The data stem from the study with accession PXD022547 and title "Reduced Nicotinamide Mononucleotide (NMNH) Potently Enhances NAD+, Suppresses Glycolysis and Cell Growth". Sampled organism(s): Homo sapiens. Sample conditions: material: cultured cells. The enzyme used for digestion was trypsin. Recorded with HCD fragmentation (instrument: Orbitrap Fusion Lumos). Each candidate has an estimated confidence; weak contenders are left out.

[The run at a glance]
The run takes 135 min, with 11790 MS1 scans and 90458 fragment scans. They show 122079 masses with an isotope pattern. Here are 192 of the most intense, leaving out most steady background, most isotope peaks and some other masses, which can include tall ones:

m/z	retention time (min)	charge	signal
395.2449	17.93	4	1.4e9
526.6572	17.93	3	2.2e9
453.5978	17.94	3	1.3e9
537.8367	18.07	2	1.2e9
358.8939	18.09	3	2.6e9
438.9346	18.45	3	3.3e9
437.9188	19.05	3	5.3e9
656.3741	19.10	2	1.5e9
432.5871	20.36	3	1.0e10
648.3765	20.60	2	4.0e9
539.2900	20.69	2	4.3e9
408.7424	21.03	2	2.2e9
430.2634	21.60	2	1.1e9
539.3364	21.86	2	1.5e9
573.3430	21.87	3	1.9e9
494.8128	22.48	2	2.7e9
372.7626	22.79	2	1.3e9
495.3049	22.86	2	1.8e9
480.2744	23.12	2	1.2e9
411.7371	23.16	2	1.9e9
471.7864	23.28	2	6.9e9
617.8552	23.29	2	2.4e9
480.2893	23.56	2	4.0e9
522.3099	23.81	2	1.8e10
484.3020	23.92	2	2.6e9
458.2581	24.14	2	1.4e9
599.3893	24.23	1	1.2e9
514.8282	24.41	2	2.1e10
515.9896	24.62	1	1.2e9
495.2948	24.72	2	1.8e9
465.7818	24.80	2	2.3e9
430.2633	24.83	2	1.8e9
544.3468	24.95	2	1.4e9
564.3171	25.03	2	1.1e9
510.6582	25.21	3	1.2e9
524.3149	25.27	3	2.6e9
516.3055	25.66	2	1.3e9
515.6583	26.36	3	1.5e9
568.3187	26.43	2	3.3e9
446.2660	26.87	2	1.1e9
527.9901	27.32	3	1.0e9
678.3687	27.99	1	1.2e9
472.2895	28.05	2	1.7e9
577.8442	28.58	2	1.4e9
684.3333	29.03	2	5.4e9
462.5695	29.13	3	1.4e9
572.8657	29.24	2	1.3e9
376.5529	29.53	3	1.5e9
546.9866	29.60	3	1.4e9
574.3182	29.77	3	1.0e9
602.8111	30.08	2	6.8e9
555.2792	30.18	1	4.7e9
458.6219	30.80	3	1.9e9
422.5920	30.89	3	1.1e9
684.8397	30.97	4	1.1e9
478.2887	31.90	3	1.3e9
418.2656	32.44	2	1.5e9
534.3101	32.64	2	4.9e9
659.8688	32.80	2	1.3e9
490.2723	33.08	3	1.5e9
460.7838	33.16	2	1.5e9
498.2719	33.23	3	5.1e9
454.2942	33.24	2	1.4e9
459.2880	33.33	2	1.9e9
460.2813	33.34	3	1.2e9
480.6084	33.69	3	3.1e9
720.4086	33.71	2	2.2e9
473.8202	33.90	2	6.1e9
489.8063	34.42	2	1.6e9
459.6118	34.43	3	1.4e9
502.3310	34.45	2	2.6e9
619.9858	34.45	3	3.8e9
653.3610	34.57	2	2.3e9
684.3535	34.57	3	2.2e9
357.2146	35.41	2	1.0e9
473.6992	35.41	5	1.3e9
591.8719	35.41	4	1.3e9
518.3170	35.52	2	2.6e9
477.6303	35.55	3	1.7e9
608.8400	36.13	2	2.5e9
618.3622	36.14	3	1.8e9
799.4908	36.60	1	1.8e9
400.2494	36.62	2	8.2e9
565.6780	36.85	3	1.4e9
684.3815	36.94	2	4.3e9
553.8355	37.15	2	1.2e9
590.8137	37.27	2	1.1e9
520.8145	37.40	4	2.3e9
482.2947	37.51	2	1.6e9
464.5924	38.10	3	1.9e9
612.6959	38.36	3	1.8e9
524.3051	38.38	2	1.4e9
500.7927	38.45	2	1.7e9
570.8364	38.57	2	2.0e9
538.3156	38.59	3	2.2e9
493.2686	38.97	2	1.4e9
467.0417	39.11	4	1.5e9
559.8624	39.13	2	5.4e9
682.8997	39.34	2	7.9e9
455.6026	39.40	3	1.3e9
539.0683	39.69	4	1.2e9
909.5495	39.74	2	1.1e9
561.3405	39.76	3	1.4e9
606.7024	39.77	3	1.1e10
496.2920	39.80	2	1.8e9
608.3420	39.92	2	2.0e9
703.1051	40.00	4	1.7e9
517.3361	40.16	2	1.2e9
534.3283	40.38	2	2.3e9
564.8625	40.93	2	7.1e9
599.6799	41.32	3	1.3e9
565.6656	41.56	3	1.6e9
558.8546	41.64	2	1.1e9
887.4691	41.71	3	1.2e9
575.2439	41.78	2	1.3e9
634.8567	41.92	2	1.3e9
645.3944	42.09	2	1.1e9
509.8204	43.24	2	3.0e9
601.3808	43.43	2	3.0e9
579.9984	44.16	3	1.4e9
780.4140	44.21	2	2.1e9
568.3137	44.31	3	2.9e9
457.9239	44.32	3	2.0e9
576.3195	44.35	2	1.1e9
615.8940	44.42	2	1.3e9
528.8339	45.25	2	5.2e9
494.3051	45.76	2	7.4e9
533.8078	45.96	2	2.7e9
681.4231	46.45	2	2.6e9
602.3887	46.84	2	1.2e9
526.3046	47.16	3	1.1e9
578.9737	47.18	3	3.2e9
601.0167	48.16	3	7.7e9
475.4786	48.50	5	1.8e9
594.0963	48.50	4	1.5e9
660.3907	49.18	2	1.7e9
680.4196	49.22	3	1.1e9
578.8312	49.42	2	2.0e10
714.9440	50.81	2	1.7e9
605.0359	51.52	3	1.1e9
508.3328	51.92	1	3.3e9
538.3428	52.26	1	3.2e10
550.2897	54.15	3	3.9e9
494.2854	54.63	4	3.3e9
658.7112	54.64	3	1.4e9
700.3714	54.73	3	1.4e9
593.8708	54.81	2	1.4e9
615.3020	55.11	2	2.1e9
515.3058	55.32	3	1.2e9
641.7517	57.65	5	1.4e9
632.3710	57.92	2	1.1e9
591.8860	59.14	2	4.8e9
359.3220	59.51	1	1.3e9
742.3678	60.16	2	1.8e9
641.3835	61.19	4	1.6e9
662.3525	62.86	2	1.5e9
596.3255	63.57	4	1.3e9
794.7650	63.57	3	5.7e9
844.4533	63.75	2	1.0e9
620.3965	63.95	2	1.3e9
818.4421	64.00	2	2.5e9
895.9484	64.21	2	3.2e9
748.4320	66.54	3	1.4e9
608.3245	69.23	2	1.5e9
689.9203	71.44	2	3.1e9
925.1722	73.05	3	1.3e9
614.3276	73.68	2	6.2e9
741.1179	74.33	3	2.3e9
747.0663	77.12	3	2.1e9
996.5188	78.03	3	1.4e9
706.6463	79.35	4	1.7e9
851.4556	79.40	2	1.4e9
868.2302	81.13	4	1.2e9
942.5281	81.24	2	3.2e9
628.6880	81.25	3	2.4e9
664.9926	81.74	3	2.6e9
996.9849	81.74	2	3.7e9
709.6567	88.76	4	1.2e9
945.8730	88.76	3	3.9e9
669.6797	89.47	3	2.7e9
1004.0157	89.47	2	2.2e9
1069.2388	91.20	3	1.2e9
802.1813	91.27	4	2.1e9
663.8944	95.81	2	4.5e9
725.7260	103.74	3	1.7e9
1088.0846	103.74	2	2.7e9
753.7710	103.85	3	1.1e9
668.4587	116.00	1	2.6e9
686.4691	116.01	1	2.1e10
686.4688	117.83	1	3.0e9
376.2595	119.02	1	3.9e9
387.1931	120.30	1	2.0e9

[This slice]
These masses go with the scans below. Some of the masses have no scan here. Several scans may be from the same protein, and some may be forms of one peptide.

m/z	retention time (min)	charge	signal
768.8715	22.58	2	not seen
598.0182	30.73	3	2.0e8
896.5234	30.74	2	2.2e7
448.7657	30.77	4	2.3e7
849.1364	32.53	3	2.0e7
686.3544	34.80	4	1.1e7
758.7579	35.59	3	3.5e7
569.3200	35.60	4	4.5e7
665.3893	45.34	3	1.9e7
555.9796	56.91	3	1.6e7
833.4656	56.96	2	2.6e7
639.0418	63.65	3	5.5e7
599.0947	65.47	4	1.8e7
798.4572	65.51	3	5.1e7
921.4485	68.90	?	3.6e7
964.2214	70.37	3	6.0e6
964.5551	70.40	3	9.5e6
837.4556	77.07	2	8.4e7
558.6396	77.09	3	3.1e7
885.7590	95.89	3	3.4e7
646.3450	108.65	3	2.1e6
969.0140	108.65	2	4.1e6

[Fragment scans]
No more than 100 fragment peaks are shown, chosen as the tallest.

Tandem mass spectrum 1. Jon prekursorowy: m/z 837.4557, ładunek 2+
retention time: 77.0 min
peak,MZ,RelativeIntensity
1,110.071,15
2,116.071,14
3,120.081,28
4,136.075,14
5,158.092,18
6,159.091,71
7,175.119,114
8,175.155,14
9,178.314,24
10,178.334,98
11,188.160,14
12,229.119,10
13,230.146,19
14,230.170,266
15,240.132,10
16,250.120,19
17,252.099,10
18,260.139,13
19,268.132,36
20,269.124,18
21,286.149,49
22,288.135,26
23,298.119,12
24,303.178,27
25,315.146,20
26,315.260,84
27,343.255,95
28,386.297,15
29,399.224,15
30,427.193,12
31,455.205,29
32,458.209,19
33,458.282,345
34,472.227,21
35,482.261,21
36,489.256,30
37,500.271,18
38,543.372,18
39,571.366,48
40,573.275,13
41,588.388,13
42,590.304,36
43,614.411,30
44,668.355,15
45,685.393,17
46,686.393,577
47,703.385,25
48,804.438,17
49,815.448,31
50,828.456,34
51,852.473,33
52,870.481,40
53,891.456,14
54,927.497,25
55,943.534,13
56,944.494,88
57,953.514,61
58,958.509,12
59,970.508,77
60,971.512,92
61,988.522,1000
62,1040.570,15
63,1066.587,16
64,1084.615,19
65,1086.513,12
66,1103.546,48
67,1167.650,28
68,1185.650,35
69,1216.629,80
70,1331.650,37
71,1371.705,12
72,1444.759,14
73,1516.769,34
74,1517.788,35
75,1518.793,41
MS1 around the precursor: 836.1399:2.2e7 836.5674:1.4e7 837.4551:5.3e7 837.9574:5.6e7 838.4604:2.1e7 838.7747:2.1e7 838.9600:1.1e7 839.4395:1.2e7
Candidate peptides:
  (+229.16)-LDIDPSTITWQR 99%
Source protein: Monofunctional C1-tetrahydrofolate synthase, mitochondrial (MTHFD1L, Q6UB35)
Peak identities: 158.09 y1-NH3; 159.09 immonium W; 175.12 y1; 229.12 int DI; 230.17 tag ion; 260.14 int TW-CO; 286.15 y2-NH3; 288.14 int TW; 303.18 y2; 315.15 int WQ; 315.26 a1; 343.26 b1; 399.22 int PSTI; 458.28 b2; 472.23 y3-NH3; 489.26 y3; 500.27 int PSTIT; 543.37 a3; 571.37 b3; 573.28 y4-NH3; 590.30 y4; 686.39 b4; 703.39 y5; 804.44 y6; 828.46 prec-H2O²⁺; 852.47 b6-H2O; 870.48 b6; 891.46 y7; 943.53 a7; 953.51 b7-H2O; 970.51 y8-H2O; 971.51 b7; 988.52 y8; 1066.59 b8-H2O; 1084.62 b8; 1086.51 y9-NH3; 1103.55 y9; 1167.65 b9-H2O; 1185.65 b9; 1216.63 y10; 1331.65 y11

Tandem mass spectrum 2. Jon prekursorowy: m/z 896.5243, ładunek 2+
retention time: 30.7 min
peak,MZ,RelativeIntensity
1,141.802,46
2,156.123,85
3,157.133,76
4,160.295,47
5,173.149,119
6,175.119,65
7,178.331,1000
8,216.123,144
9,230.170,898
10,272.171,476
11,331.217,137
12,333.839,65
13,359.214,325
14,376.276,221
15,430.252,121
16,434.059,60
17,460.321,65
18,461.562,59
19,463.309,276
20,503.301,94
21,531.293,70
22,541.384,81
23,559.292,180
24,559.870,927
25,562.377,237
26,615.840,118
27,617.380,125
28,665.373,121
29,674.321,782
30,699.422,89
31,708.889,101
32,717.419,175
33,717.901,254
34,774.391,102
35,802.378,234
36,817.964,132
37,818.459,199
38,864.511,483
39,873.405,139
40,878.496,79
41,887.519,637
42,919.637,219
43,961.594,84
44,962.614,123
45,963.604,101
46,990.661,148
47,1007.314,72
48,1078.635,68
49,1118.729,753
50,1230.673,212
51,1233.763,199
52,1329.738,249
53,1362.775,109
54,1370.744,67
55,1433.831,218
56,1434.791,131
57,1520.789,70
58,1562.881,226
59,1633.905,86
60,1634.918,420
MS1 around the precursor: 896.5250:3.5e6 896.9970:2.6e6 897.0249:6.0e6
Candidate peptides:
  (+229.16)-EAEDGAAK(+229.16)VSK(+229.16) 99%
Source protein: Structural maintenance of chromosomes protein 2 (SMC2, O95347)
Peak identities: 230.17 tag ion; 331.22 a1; 359.21 b1; 376.28 y1; 430.25 b2; 463.31 y2; 531.29 a3; 559.29 b3; 559.87 y7²⁺; 562.38 y3; 615.84 b8²⁺; 617.38 y8²⁺; 665.37 b9²⁺; 674.32 b4; 708.89 b10²⁺; 717.42 y10²⁺; 802.38 b6; 873.41 b7; 887.52 prec-H2O²⁺; 919.64 y4; 990.66 y5; 1118.73 y7; 1230.67 b8; 1233.76 y8; 1329.74 b9; 1433.83 y10

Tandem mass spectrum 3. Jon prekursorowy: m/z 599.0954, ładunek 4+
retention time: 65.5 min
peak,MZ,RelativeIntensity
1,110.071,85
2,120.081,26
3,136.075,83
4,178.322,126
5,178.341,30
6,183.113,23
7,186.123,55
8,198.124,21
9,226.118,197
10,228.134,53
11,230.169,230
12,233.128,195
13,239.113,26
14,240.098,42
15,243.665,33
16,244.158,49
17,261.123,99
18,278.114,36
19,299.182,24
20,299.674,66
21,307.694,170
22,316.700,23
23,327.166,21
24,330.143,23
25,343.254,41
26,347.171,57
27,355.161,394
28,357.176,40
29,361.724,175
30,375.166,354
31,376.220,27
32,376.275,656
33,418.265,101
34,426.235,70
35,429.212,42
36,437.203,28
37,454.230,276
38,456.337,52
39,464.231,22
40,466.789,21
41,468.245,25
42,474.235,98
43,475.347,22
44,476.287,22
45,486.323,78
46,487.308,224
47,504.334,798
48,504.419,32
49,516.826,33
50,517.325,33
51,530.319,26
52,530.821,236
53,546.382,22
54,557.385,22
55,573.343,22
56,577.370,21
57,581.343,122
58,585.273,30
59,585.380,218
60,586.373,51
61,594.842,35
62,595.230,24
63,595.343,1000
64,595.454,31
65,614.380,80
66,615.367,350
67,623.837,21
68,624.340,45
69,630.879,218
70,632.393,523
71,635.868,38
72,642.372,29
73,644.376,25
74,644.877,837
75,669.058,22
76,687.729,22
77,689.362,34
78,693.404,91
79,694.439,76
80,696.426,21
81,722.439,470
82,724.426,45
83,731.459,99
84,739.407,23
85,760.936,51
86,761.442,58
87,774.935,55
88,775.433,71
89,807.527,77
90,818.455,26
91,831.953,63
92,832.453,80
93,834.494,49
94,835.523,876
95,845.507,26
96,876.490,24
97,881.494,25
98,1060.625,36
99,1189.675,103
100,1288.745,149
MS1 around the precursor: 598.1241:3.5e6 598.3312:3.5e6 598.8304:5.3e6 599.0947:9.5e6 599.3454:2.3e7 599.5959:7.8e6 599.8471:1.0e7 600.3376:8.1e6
Candidate peptides:
  (+229.16)-LLEHLPQEVPYNVQQK(+229.16) 99%
Source protein: GTPase Era, mitochondrial (ERAL1, O75616)
Peak identities: 110.07 immonium H; 136.08 immonium Y; 198.12 int PQ-CO; 226.12 int PQ; 228.13 int VQ; 230.17 tag ion; 233.13 int PY-CO; 244.16 y2-NH3²⁺; 261.12 int PY; 278.11 int YN; 316.70 y3²⁺; 343.25 b1; 355.16 int PQE; 357.18 int QEV; 361.72 b4²⁺; 375.17 int PYN; 376.28 y1; 418.27 b5²⁺; 454.23 int PQEV; 456.34 b2; 466.79 b6²⁺; 468.25 int LPQE; 474.24 int VPYN; 486.32 y2-H2O; 487.31 y2-NH3; 504.33 y2; 530.82 b7²⁺; 557.39 a3; 585.38 b3; 594.84 prec-NH3⁴⁺; 595.34 b8²⁺; 614.38 y3-H2O; 615.37 y3-NH3; 632.39 y3; 635.87 b9-H2O²⁺; 644.88 b9²⁺; 693.40 b10²⁺; 722.44 b4; 731.46 y4; 774.94 b11²⁺; 775.43 b11²⁺ M+1; 807.53 a5; 831.95 b12²⁺; 832.45 b12²⁺ M+1; 835.52 b5; 845.51 y5; 881.49 b13²⁺; 1060.63 b7; 1189.68 b8; 1288.75 b9

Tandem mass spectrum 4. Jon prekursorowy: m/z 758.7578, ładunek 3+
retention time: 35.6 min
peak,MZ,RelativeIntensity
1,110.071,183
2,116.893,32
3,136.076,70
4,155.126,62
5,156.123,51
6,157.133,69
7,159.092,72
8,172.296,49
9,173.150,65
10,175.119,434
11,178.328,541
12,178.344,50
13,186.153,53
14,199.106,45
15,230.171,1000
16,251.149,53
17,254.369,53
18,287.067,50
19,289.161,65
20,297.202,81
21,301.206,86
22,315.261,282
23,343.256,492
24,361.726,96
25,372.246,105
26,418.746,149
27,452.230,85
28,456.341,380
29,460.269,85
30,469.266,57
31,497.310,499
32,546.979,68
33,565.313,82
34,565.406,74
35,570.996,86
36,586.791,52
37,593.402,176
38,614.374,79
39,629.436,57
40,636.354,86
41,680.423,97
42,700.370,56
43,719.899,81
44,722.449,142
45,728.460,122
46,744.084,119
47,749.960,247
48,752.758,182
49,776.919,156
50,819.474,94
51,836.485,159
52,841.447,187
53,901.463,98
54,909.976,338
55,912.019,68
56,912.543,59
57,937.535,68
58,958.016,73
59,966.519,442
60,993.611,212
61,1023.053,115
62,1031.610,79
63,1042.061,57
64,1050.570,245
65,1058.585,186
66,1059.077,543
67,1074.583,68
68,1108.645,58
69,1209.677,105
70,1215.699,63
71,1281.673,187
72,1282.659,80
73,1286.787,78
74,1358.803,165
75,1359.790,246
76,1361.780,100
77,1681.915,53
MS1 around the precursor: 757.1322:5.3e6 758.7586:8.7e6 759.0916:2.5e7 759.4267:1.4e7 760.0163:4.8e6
Candidate peptides:
  (+229.16)-ILHENTQTDK(+229.16)ALYNR 99%
Source protein: Monofunctional C1-tetrahydrofolate synthase, mitochondrial (MTHFD1L, Q6UB35)
Peak identities: 110.07 immonium H; 136.08 immonium Y; 175.12 y1; 230.17 tag ion; 251.15 int LH; 289.16 y2; 297.20 b3²⁺; 315.26 a1; 343.26 b1; 361.73 b4²⁺; 418.75 b5²⁺; 452.23 y3; 456.34 b2; 460.27 b6-H2O²⁺; 469.27 b6²⁺; 497.31 y6²⁺; 565.31 y4; 565.41 a3; 593.40 b3; 636.35 y5; 719.90 y10²⁺; 722.45 b4; 752.76 prec-H2O³⁺; 776.92 y11²⁺; 819.47 b5-NH3; 836.49 b5; 841.45 y12²⁺; 901.46 y13-NH3²⁺; 909.98 y13²⁺; 912.02 b12²⁺; 937.54 b6; 958.02 y14-NH3²⁺; 966.52 y14²⁺; 993.61 y6; 1042.06 b14-NH3²⁺; 1050.57 b14²⁺; 1108.65 y7; 1209.68 y8; 1281.67 b9

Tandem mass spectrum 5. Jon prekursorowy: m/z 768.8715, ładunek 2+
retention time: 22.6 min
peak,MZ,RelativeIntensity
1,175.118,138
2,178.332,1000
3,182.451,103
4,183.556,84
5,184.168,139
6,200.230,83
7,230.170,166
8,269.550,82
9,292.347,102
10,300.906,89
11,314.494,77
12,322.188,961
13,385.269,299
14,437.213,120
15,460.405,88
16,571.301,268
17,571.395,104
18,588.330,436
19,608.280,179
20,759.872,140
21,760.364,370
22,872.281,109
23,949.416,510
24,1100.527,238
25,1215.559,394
Candidate peptides:
  (+229.16)-SRDPHYDDFR 90%
Source protein: Lipolysis-stimulated lipoprotein receptor (LSR, Q86X29)
Peak identities: 175.12 y1; 230.17 tag ion; 322.19 y2; 437.21 y3; 571.30 b3-NH3; 588.33 b3; 608.28 b8²⁺; 759.87 prec-H2O²⁺; 760.36 prec-NH3²⁺; 949.42 y7; 1100.53 b7; 1215.56 b8

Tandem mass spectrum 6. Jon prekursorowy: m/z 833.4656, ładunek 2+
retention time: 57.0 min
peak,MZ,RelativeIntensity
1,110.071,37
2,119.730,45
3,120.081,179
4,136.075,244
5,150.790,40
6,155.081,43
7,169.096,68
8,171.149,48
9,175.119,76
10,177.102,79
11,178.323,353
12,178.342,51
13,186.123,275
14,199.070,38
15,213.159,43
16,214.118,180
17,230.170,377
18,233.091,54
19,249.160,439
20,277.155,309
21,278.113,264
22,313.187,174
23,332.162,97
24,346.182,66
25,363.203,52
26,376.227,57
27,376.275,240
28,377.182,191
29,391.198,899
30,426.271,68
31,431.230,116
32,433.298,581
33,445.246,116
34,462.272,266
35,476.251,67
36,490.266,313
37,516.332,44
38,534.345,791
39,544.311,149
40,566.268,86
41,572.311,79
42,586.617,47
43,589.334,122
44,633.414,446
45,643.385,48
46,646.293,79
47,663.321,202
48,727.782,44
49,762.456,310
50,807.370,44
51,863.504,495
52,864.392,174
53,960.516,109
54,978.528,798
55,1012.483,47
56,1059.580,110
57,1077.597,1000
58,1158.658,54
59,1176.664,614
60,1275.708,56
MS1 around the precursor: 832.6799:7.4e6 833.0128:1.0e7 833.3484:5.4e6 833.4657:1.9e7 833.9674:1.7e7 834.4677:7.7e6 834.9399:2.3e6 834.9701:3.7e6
Candidate peptides:
  LYNVVVDTEVTGK(+229.16) 99%
Source protein: Structural maintenance of chromosomes protein 2 (SMC2, O95347)
Peak identities: 136.08 immonium Y; 186.12 int NV-CO; 214.12 int NV; 230.17 tag ion; 249.16 a2; 277.16 b2; 278.11 int YN; 313.19 int NVV; 363.20 a3; 376.28 y1; 377.18 int YNV; 391.20 b3; 433.30 y2; 462.27 a4; 476.25 int YNVV; 490.27 b4; 516.33 y3-H2O; 534.35 y3; 572.31 b5-NH3; 589.33 b5; 633.41 y4; 762.46 y5; 863.50 y6; 960.52 y7-H2O; 978.53 y7; 1059.58 y8-H2O; 1077.60 y8; 1158.66 y9-H2O; 1176.66 y9

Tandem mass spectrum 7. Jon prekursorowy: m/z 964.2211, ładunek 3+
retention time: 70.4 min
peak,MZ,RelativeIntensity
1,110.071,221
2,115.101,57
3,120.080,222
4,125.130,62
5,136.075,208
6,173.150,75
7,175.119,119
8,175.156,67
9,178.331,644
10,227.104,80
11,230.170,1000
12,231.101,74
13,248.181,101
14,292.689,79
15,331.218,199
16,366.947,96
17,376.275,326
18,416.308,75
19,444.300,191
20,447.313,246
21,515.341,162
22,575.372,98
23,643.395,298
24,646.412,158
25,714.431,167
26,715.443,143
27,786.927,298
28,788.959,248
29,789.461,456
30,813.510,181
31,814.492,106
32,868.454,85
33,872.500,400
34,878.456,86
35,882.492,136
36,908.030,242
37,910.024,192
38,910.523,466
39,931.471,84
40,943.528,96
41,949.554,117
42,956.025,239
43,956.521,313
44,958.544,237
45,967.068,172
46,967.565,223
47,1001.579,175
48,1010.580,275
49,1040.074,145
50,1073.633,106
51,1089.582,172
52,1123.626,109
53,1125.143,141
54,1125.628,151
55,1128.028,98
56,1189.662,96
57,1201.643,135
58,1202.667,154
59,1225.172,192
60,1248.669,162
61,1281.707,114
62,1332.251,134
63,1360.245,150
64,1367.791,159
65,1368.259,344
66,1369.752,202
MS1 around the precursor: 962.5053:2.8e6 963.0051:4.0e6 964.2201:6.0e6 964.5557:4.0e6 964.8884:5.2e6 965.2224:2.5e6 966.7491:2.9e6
Candidate peptides:
  (+229.16)-TIAQAVYGAK(+229.16)DIELSPEAQAK(+229.16) 99%
Source protein: Monofunctional C1-tetrahydrofolate synthase, mitochondrial (MTHFD1L, Q6UB35)
Peak identities: 136.08 immonium Y; 230.17 tag ion; 331.22 b1; 376.28 y1; 416.31 a2; 444.30 b2; 447.31 y2; 515.34 b3; 575.37 y3; 643.40 b4; 646.41 y4; 714.43 b5; 788.96 b11²⁺; 789.46 b11²⁺ M+1; 813.51 b6; 872.50 y6; 910.02 b13²⁺; 949.55 y14-NH3²⁺; 958.54 prec-NH3³⁺; 1001.58 b15-NH3²⁺; 1201.64 y9

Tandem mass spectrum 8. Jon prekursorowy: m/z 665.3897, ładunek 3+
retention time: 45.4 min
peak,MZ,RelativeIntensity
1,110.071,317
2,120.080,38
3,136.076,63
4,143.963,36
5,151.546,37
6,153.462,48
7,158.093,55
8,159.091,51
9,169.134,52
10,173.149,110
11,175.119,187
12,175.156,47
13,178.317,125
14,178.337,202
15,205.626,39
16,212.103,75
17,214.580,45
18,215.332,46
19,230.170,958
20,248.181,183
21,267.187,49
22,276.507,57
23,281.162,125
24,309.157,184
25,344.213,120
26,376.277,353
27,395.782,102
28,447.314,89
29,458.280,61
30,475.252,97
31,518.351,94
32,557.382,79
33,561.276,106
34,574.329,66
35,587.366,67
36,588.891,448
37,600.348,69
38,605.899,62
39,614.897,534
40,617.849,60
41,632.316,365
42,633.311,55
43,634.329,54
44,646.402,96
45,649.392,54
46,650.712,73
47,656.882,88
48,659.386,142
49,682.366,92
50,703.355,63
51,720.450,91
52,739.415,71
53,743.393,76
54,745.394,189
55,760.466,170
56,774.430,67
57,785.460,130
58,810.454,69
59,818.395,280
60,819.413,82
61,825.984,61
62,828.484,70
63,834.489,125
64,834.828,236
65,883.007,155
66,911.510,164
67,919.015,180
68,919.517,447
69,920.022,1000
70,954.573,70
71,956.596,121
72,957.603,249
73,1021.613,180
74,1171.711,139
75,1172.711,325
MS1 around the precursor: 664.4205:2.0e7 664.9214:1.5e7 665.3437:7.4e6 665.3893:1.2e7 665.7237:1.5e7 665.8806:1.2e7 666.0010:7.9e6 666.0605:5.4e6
Candidate peptides:
  (+229.16)-NMVEDSK(+229.16)TLAAK(+229.16) 99%
Source protein: Structural maintenance of chromosomes protein 2 (SMC2, O95347)
Peak identities: 230.17 tag ion; 344.21 b1; 376.28 y1; 447.31 y2; 475.25 b2; 518.35 y3; 574.33 b3; 588.89 y7²⁺; 646.40 y8²⁺; 659.39 prec-H2O³⁺; 682.37 b8²⁺; 703.36 b4; 760.47 y10²⁺; 774.43 b10²⁺; 818.40 b5; 825.98 y11²⁺

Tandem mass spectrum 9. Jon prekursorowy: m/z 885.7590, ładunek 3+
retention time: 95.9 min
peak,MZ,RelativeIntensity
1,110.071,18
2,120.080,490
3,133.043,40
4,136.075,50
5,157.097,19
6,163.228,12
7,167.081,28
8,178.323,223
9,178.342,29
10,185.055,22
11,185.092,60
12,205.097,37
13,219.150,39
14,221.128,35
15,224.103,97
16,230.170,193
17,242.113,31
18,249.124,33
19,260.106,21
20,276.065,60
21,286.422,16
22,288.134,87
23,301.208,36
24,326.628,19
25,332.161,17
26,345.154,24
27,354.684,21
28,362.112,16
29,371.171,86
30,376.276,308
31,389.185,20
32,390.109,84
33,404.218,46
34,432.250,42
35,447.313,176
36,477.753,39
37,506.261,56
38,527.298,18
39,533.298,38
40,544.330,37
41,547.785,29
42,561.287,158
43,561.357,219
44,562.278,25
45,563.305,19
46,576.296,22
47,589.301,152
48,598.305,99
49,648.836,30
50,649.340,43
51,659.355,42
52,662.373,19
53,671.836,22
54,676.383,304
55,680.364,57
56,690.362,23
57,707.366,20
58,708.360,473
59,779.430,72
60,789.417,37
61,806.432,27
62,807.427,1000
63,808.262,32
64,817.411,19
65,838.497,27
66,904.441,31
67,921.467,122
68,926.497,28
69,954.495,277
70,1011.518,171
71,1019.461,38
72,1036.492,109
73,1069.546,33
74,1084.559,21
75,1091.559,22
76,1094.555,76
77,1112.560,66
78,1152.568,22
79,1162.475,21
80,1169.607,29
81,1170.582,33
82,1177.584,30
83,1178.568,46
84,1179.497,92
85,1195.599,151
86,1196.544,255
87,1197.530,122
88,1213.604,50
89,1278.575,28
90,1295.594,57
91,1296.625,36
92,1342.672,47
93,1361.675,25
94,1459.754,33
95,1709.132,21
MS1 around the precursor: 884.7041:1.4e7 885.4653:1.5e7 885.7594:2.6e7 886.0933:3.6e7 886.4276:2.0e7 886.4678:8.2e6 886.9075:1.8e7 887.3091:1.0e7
Candidate peptides:
  (+229.16)-AMEFVFGTTFVC(+57.02)DNMDNAK(+229.16) 99%
Source protein: Structural maintenance of chromosomes protein 2 (SMC2, O95347)
Peak identities: 120.08 immonium F; 133.04 immonium C(cam); 205.10 int FG; 221.13 int TF-CO; 230.17 tag ion; 249.12 int TF; 260.11 int VC(+57.02); 276.07 int C(+57.02)D; 301.21 b1; 376.28 y1; 390.11 int C(+57.02)DN; 404.22 y5²⁺; 432.25 b2; 447.31 y2; 533.30 a3; 544.33 y3-NH3; 561.29 b3; 561.36 y3; 659.36 y4-NH3; 676.38 y4; 680.36 a4; 708.36 b4; 779.43 a5; 789.42 b5-H2O; 807.43 b5; 904.44 y6-NH3; 921.47 y6; 926.50 a6; 954.50 b6; 1011.52 b7; 1019.46 y7-NH3; 1036.49 y7; 1094.56 b8-H2O; 1112.56 b8; 1179.50 y8-NH3; 1195.60 b9-H2O; 1213.60 b9; 1278.58 y9-NH3; 1295.59 y9; 1342.67 b10-H2O; 1459.75 b11

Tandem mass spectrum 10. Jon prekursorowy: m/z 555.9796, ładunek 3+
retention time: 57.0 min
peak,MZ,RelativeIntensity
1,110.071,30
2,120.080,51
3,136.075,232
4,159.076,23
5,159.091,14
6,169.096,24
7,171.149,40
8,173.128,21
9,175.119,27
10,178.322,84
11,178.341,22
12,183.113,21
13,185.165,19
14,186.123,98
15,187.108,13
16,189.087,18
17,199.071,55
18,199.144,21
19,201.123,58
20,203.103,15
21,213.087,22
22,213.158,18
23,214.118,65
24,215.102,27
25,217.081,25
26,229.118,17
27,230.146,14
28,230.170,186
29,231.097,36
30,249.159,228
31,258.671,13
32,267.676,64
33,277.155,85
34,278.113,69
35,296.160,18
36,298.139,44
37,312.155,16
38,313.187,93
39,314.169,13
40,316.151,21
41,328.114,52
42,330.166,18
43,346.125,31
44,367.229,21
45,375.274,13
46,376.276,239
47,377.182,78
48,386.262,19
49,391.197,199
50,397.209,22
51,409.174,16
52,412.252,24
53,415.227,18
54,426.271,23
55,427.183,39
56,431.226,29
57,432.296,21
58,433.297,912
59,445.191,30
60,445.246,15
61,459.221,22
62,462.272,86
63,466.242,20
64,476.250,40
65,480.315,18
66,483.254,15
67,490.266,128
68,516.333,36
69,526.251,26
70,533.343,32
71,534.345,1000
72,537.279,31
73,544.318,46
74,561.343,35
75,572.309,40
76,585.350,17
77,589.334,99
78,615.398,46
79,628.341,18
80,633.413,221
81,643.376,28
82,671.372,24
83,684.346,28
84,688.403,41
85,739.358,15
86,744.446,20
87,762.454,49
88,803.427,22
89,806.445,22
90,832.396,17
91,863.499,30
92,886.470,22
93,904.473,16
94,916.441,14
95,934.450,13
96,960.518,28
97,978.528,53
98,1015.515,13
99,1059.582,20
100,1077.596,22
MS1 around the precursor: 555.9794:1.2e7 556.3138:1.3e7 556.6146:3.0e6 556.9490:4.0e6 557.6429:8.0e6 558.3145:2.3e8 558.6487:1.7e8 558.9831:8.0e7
The same neutral mass as scan 6, in a different charge state and at about the same time. Recurring here: scan 6's y1, y2, y3, y4, y5, y6, y7 and y8.
Candidate peptides:
  LYNVVVDTEVTGK(+229.16) 99%
Source protein: Structural maintenance of chromosomes protein 2 (SMC2, O95347)
Peak identities: 136.08 immonium Y; 159.08 int TG; 171.15 int VV-CO; 173.13 int VT-CO; 183.11 int VT-H2O; 186.12 int NV-CO; 187.11 int VD-CO; 189.09 int DT-CO; 199.07 int DT-H2O; 199.14 int VV; 201.12 int VT; 203.10 int TE-CO; 213.09 int TE-H2O; 214.12 int NV; 215.10 int VD; 217.08 int DT; 229.12 int EV; 230.17 tag ion; 231.10 int TE; 249.16 a2; 258.67 y3-H2O²⁺; 267.68 y3²⁺; 277.16 b2; 278.11 int YN; 298.14 int VDT-H2O; 312.16 int TEV-H2O; 313.19 int NVV; 314.17 int VVD; 316.15 int VDT; 328.11 int DTE-H2O; 330.17 int TEV; 346.13 int DTE; 376.28 y1; 377.18 int YNV; 391.20 b3; 412.25 int NVVV; 433.30 y2; 445.19 int VDTE; 462.27 a4; 476.25 int YNVV; 490.27 b4; 516.33 y3-H2O; 534.35 y3; 561.34 a5; 572.31 b5-NH3; 589.33 b5; 615.40 y4-H2O; 633.41 y4; 671.37 b6-NH3; 688.40 b6; 744.45 y5-H2O; 762.45 y5; 803.43 b7; 863.50 y6; 886.47 b8-H2O; 904.47 b8; 960.52 y7-H2O; 978.53 y7; 1015.52 b9-H2O; 1059.58 y8-H2O; 1077.60 y8

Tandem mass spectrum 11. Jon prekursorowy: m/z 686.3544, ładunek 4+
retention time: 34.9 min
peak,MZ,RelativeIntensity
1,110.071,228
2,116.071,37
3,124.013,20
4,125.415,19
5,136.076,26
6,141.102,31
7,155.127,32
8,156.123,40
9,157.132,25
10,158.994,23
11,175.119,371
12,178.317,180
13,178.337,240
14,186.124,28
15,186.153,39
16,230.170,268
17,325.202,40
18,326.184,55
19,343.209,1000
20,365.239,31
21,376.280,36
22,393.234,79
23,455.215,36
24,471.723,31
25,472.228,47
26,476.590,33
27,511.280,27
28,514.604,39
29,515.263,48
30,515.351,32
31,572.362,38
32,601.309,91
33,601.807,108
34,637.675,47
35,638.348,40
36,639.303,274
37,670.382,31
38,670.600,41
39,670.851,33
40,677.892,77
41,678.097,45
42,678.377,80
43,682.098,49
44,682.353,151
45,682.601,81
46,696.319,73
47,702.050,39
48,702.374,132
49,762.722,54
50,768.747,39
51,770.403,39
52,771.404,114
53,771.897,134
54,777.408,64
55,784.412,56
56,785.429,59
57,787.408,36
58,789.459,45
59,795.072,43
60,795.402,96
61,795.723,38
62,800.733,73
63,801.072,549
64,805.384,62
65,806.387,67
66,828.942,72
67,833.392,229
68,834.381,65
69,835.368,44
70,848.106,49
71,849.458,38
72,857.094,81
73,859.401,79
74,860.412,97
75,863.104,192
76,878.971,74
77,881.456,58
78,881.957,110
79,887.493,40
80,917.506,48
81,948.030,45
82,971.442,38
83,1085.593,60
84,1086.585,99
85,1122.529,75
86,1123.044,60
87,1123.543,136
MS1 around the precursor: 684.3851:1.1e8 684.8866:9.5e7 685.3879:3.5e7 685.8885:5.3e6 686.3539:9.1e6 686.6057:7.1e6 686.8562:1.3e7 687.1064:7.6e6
Candidate peptides:
  (+229.16)-YMDGHHVK(+229.16)DISC(+57.02)LNRDPAR 90%
Source protein: Mitochondrial import inner membrane translocase subunit TIM50 (TIMM50, Q3ZCQ8)
Peak identities: 110.07 immonium H; 136.08 immonium Y; 175.12 y1; 230.17 tag ion; 326.18 y3-NH3; 343.21 y3; 365.24 a1; 393.23 b1; 514.60 b9³⁺; 572.36 int VK(+229.16)D; 601.31 y10²⁺; 601.81 y10²⁺ M+1; 639.30 b3; 682.10 prec-NH3⁴⁺; 682.35 prec-NH3⁴⁺ M+1; 682.60 prec-NH3⁴⁺ M+2; 696.32 b4; 702.05 y16³⁺; 771.40 b9²⁺; 800.73 b16³⁺; 805.38 a5; 828.94 y12-NH3²⁺; 833.39 b5

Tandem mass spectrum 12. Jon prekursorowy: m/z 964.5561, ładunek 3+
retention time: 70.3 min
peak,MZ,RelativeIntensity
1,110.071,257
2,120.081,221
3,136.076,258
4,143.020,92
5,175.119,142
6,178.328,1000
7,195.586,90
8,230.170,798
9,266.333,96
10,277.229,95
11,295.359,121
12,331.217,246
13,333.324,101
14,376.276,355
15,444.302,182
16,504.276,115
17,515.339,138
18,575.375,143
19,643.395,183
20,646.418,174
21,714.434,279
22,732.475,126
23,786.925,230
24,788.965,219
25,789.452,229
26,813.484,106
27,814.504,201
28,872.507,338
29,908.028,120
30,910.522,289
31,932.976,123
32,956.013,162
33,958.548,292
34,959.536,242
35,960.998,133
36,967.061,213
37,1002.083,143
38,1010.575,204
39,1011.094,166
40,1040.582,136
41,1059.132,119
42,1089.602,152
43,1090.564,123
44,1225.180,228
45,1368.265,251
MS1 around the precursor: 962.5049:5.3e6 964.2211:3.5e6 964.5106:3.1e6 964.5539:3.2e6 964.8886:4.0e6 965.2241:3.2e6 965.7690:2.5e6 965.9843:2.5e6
Candidate peptides:
  (+229.16)-TIAQAVYGAK(+229.16)DIELSPEAQAK(+229.16) selected as M+1 99%
Source protein: Monofunctional C1-tetrahydrofolate synthase, mitochondrial (MTHFD1L, Q6UB35)
Peak identities: 136.08 immonium Y; 230.17 tag ion; 331.22 b1; 376.28 y1; 444.30 b2; 515.34 b3; 575.38 y3; 643.40 b4; 646.42 y4; 714.43 b5; 788.97 b11²⁺; 872.51 y6; 958.55 prec-NH3³⁺; 959.54 y7

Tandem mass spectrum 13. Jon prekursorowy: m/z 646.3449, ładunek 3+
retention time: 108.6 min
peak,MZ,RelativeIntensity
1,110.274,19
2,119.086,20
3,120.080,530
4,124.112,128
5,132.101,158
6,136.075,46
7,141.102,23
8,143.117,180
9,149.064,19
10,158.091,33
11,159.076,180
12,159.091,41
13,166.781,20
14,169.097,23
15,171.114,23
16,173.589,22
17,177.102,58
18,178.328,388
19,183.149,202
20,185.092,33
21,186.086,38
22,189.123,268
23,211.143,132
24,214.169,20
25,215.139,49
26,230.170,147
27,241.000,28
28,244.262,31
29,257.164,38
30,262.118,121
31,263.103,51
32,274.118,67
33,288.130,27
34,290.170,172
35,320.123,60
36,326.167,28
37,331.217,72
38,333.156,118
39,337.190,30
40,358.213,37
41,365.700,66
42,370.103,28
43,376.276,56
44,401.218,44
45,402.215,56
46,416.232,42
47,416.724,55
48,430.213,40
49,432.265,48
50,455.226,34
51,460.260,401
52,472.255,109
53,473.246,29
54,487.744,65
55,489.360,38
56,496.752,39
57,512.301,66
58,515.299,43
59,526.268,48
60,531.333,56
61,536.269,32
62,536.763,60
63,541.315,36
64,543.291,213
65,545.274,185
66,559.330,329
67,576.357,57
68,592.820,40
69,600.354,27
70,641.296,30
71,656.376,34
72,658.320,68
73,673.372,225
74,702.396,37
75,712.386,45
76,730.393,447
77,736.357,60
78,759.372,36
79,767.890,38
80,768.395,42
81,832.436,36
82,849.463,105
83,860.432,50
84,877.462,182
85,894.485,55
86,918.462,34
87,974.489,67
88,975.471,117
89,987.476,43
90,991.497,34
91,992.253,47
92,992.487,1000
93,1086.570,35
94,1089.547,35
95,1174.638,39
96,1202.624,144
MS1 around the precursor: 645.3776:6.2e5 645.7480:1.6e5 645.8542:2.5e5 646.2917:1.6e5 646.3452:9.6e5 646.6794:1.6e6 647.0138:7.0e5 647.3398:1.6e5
Candidate peptides:
  (+229.16)-TEVNGFDPLFNAITGL 99%
Source protein: Structural maintenance of chromosomes protein 2 (SMC2, O95347)
Peak identities: 120.08 immonium F; 132.10 y1; 158.09 int NA-CO; 159.08 int TG; 171.11 y2-H2O; 183.15 int PL-CO; 186.09 int NA; 189.12 y2; 211.14 int PL; 215.14 int IT; 230.17 tag ion; 262.12 int FN; 263.10 int FD; 290.17 y3; 320.12 int GFD; 331.22 b1; 333.16 int FNA; 358.21 int PLF; 432.27 a2; 460.26 b2; 472.26 int PLFN; 531.33 a3; 541.32 b3-H2O; 543.29 int PLFNA; 559.33 b3; 656.38 int PLFNAI; 673.37 b4; 702.40 a5; 712.39 b5-H2O; 730.39 b5; 849.46 a6; 860.43 b6-NH3; 877.46 b6; 975.47 b7-NH3; 992.49 b7; 1089.55 b8; 1202.62 b9

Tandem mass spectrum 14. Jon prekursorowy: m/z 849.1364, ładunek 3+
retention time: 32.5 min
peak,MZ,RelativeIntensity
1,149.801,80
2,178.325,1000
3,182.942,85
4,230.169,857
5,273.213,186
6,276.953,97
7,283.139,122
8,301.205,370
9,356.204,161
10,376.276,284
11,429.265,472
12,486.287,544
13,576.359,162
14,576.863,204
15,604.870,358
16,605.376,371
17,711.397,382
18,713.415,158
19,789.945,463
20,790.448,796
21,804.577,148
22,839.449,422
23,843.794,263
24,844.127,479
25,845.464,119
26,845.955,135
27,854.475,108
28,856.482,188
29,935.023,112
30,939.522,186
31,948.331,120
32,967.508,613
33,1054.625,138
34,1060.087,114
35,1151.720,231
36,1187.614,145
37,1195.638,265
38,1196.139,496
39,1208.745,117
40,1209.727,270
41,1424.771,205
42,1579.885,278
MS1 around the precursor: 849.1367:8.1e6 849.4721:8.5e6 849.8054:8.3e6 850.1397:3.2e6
Candidate peptides:
  (+229.16)-AQGPQQQPGSEGPSYAK(+229.16)K(+229.16) 99%
Source protein: Mitochondrial import inner membrane translocase subunit TIM50 (TIMM50, Q3ZCQ8)
Peak identities: 230.17 tag ion; 273.21 a1; 283.14 int QGP; 301.21 b1; 376.28 y1; 429.27 b2; 486.29 b3; 576.36 y6²⁺; 576.86 y6²⁺ M+1; 604.87 y7²⁺; 605.38 y7²⁺ M+1; 711.40 b5; 789.95 y11²⁺; 790.45 y11²⁺ M+1; 804.58 y3; 839.45 b6; 845.46 y12-NH3²⁺; 939.52 a7; 967.51 b7; 1151.72 y6; 1208.75 y7

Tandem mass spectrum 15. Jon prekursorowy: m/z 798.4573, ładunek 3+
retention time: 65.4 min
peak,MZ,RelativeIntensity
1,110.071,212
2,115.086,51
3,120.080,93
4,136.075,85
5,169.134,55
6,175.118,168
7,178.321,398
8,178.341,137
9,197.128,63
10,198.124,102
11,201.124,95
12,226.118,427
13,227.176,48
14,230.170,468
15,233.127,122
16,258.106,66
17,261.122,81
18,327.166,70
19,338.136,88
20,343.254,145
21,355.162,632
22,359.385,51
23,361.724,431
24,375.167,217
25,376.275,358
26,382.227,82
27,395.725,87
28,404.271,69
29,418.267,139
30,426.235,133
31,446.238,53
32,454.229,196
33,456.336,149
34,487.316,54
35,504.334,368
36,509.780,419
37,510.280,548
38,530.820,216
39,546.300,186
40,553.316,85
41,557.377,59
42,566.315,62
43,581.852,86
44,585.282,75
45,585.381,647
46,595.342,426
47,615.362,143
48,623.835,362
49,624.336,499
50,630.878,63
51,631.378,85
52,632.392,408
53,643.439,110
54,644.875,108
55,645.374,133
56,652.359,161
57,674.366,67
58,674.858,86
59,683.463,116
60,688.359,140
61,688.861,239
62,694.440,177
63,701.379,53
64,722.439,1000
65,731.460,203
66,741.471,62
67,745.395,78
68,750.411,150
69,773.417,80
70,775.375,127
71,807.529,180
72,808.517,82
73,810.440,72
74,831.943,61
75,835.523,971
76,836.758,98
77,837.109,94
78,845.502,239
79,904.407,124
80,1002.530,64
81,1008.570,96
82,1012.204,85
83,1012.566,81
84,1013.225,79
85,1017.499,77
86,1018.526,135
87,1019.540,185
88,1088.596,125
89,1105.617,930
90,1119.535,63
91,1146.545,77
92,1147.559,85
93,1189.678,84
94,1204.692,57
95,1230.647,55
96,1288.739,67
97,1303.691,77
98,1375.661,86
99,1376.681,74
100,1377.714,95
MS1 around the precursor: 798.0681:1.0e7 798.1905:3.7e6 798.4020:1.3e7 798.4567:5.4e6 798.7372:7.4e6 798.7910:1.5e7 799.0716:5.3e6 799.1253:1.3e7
Same neutral mass as scan 3, at another charge and at about the same time. Recurring here: scan 3's b8²⁺, b9, b9²⁺, y1, y2, y3, y4 and y5.
Candidate peptides:
  (+229.16)-LLEHLPQEVPYNVQQK(+229.16) 99%
Source protein: GTPase Era, mitochondrial (ERAL1, O75616)
Peak identities: 110.07 immonium H; 136.08 immonium Y; 169.13 int VP-CO; 197.13 int VP; 198.12 int PQ-CO; 226.12 int PQ; 230.17 tag ion; 233.13 int PY-CO; 258.11 int QE; 261.12 int PY; 343.25 b1; 355.16 int PQE; 361.72 b4²⁺; 375.17 int PYN; 376.28 y1; 418.27 b5²⁺; 454.23 int PQEV; 456.34 b2; 504.33 y2; 530.82 b7²⁺; 553.32 y7²⁺; 585.38 b3; 595.34 b8²⁺; 615.36 y3-NH3; 632.39 y3; 644.88 b9²⁺; 645.37 b9²⁺ M+1; 694.44 a4; 722.44 b4; 731.46 y4; 807.53 a5; 835.52 b5; 845.50 y5; 1008.57 y6; 1088.60 y7-NH3; 1105.62 y7; 1189.68 b8; 1204.69 y8; 1288.74 b9

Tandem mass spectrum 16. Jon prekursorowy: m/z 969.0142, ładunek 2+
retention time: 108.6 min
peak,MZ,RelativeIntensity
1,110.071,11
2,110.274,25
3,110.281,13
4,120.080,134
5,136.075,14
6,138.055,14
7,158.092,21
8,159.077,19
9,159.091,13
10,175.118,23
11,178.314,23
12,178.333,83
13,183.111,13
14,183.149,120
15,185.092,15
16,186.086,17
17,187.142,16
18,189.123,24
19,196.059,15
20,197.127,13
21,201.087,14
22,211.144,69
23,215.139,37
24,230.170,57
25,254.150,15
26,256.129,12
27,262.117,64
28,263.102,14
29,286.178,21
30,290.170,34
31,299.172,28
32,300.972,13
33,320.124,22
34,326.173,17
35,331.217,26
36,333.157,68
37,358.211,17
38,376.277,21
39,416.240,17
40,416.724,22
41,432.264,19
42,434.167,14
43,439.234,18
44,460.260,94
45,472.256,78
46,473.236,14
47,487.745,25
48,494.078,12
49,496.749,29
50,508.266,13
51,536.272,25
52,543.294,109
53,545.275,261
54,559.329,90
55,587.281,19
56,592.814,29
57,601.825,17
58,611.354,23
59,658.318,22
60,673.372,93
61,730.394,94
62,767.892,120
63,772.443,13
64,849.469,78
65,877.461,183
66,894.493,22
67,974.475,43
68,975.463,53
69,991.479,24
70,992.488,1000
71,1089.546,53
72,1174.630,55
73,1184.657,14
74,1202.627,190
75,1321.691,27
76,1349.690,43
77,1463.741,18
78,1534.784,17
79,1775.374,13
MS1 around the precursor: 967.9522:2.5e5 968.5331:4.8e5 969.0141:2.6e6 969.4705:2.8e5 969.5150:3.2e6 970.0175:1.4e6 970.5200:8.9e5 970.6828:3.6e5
Same neutral mass as scan 13, at another charge and at about the same time. The peaks in common include that scan's b4, b5, b6, b7, b8, b9, y2 and y3.
Candidate peptides:
  (+229.16)-TEVNGFDPLFNAITGL 99%
Source protein: Structural maintenance of chromosomes protein 2 (SMC2, O95347)
Peak identities: 120.08 immonium F; 158.09 int NA-CO; 159.08 int TG; 183.15 int PL-CO; 186.09 int NA; 187.14 int IT-CO; 189.12 y2; 197.13 int IT-H2O; 211.14 int PL; 215.14 int IT; 230.17 tag ion; 262.12 int FN; 263.10 int FD; 286.18 int AIT; 290.17 y3; 299.17 int NAI; 320.12 int GFD; 326.17 int DPL; 331.22 b1; 333.16 int FNA; 358.21 int PLF; 432.26 a2; 434.17 int NGFD; 460.26 b2; 472.26 int PLFN; 473.24 int FDPL; 543.29 int PLFNA; 559.33 b3; 673.37 b4; 730.39 b5; 849.47 a6; 877.46 b6; 974.48 b7-H2O; 975.46 b7-NH3; 992.49 b7; 1089.55 b8; 1174.63 a9; 1202.63 b9; 1321.69 a10; 1349.69 b10; 1463.74 b11; 1534.78 b12

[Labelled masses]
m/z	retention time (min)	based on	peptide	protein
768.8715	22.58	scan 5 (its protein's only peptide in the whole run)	(+229.16)-SRDPHYDDFR	LSR (rests on one peptide)
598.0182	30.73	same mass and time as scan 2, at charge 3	(+229.16)-EAEDGAAK(+229.16)VSK(+229.16)	SMC2
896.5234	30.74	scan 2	(+229.16)-EAEDGAAK(+229.16)VSK(+229.16)	SMC2
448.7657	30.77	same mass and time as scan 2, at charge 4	(+229.16)-EAEDGAAK(+229.16)VSK(+229.16)	SMC2
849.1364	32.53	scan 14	(+229.16)-AQGPQQQPGSEGPSYAK(+229.16)K(+229.16)	TIMM50
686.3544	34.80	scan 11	(+229.16)-YMDGHHVK(+229.16)DISC(+57.02)LNRDPAR	TIMM50
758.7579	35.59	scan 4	(+229.16)-ILHENTQTDK(+229.16)ALYNR	MTHFD1L
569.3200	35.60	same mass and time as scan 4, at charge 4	(+229.16)-ILHENTQTDK(+229.16)ALYNR	MTHFD1L
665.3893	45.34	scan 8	(+229.16)-NMVEDSK(+229.16)TLAAK(+229.16)	SMC2
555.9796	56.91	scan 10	LYNVVVDTEVTGK(+229.16)	SMC2
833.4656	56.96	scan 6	LYNVVVDTEVTGK(+229.16)	SMC2
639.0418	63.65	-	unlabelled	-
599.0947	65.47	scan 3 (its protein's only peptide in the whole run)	(+229.16)-LLEHLPQEVPYNVQQK(+229.16)	ERAL1 (rests on one peptide)
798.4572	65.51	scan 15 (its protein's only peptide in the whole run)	(+229.16)-LLEHLPQEVPYNVQQK(+229.16)	ERAL1 (rests on one peptide)
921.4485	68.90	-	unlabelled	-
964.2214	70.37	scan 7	(+229.16)-TIAQAVYGAK(+229.16)DIELSPEAQAK(+229.16)	MTHFD1L
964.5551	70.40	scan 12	(+229.16)-TIAQAVYGAK(+229.16)DIELSPEAQAK(+229.16) selected as M+1	MTHFD1L
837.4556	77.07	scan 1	(+229.16)-LDIDPSTITWQR	MTHFD1L
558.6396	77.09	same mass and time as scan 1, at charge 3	(+229.16)-LDIDPSTITWQR	MTHFD1L
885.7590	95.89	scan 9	(+229.16)-AMEFVFGTTFVC(+57.02)DNMDNAK(+229.16)	SMC2
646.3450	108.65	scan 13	(+229.16)-TEVNGFDPLFNAITGL	SMC2
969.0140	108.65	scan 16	(+229.16)-TEVNGFDPLFNAITGL	SMC2

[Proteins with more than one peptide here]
- Scans 1, 4, 7 and 12: 3 peptides of Monofunctional C1-tetrahydrofolate synthase, mitochondrial (MTHFD1L, Q6UB35). These scans cover residues 507-521, 564-575 and 871-891 of its 978 residues.
- Scans 2, 6, 8, 9, 10, 13 and 16: 5 peptides of Structural maintenance of chromosomes protein 2 (SMC2, O95347). These scans cover residues 18-33, 337-348, 549-561, 619-637 and 923-933 of its 1197 residues.
- Scans 11 and 14: 2 peptides of Mitochondrial import inner membrane translocase subunit TIM50 (TIMM50, Q3ZCQ8). These scans cover residues 48-65 and 225-243 of its 353 residues.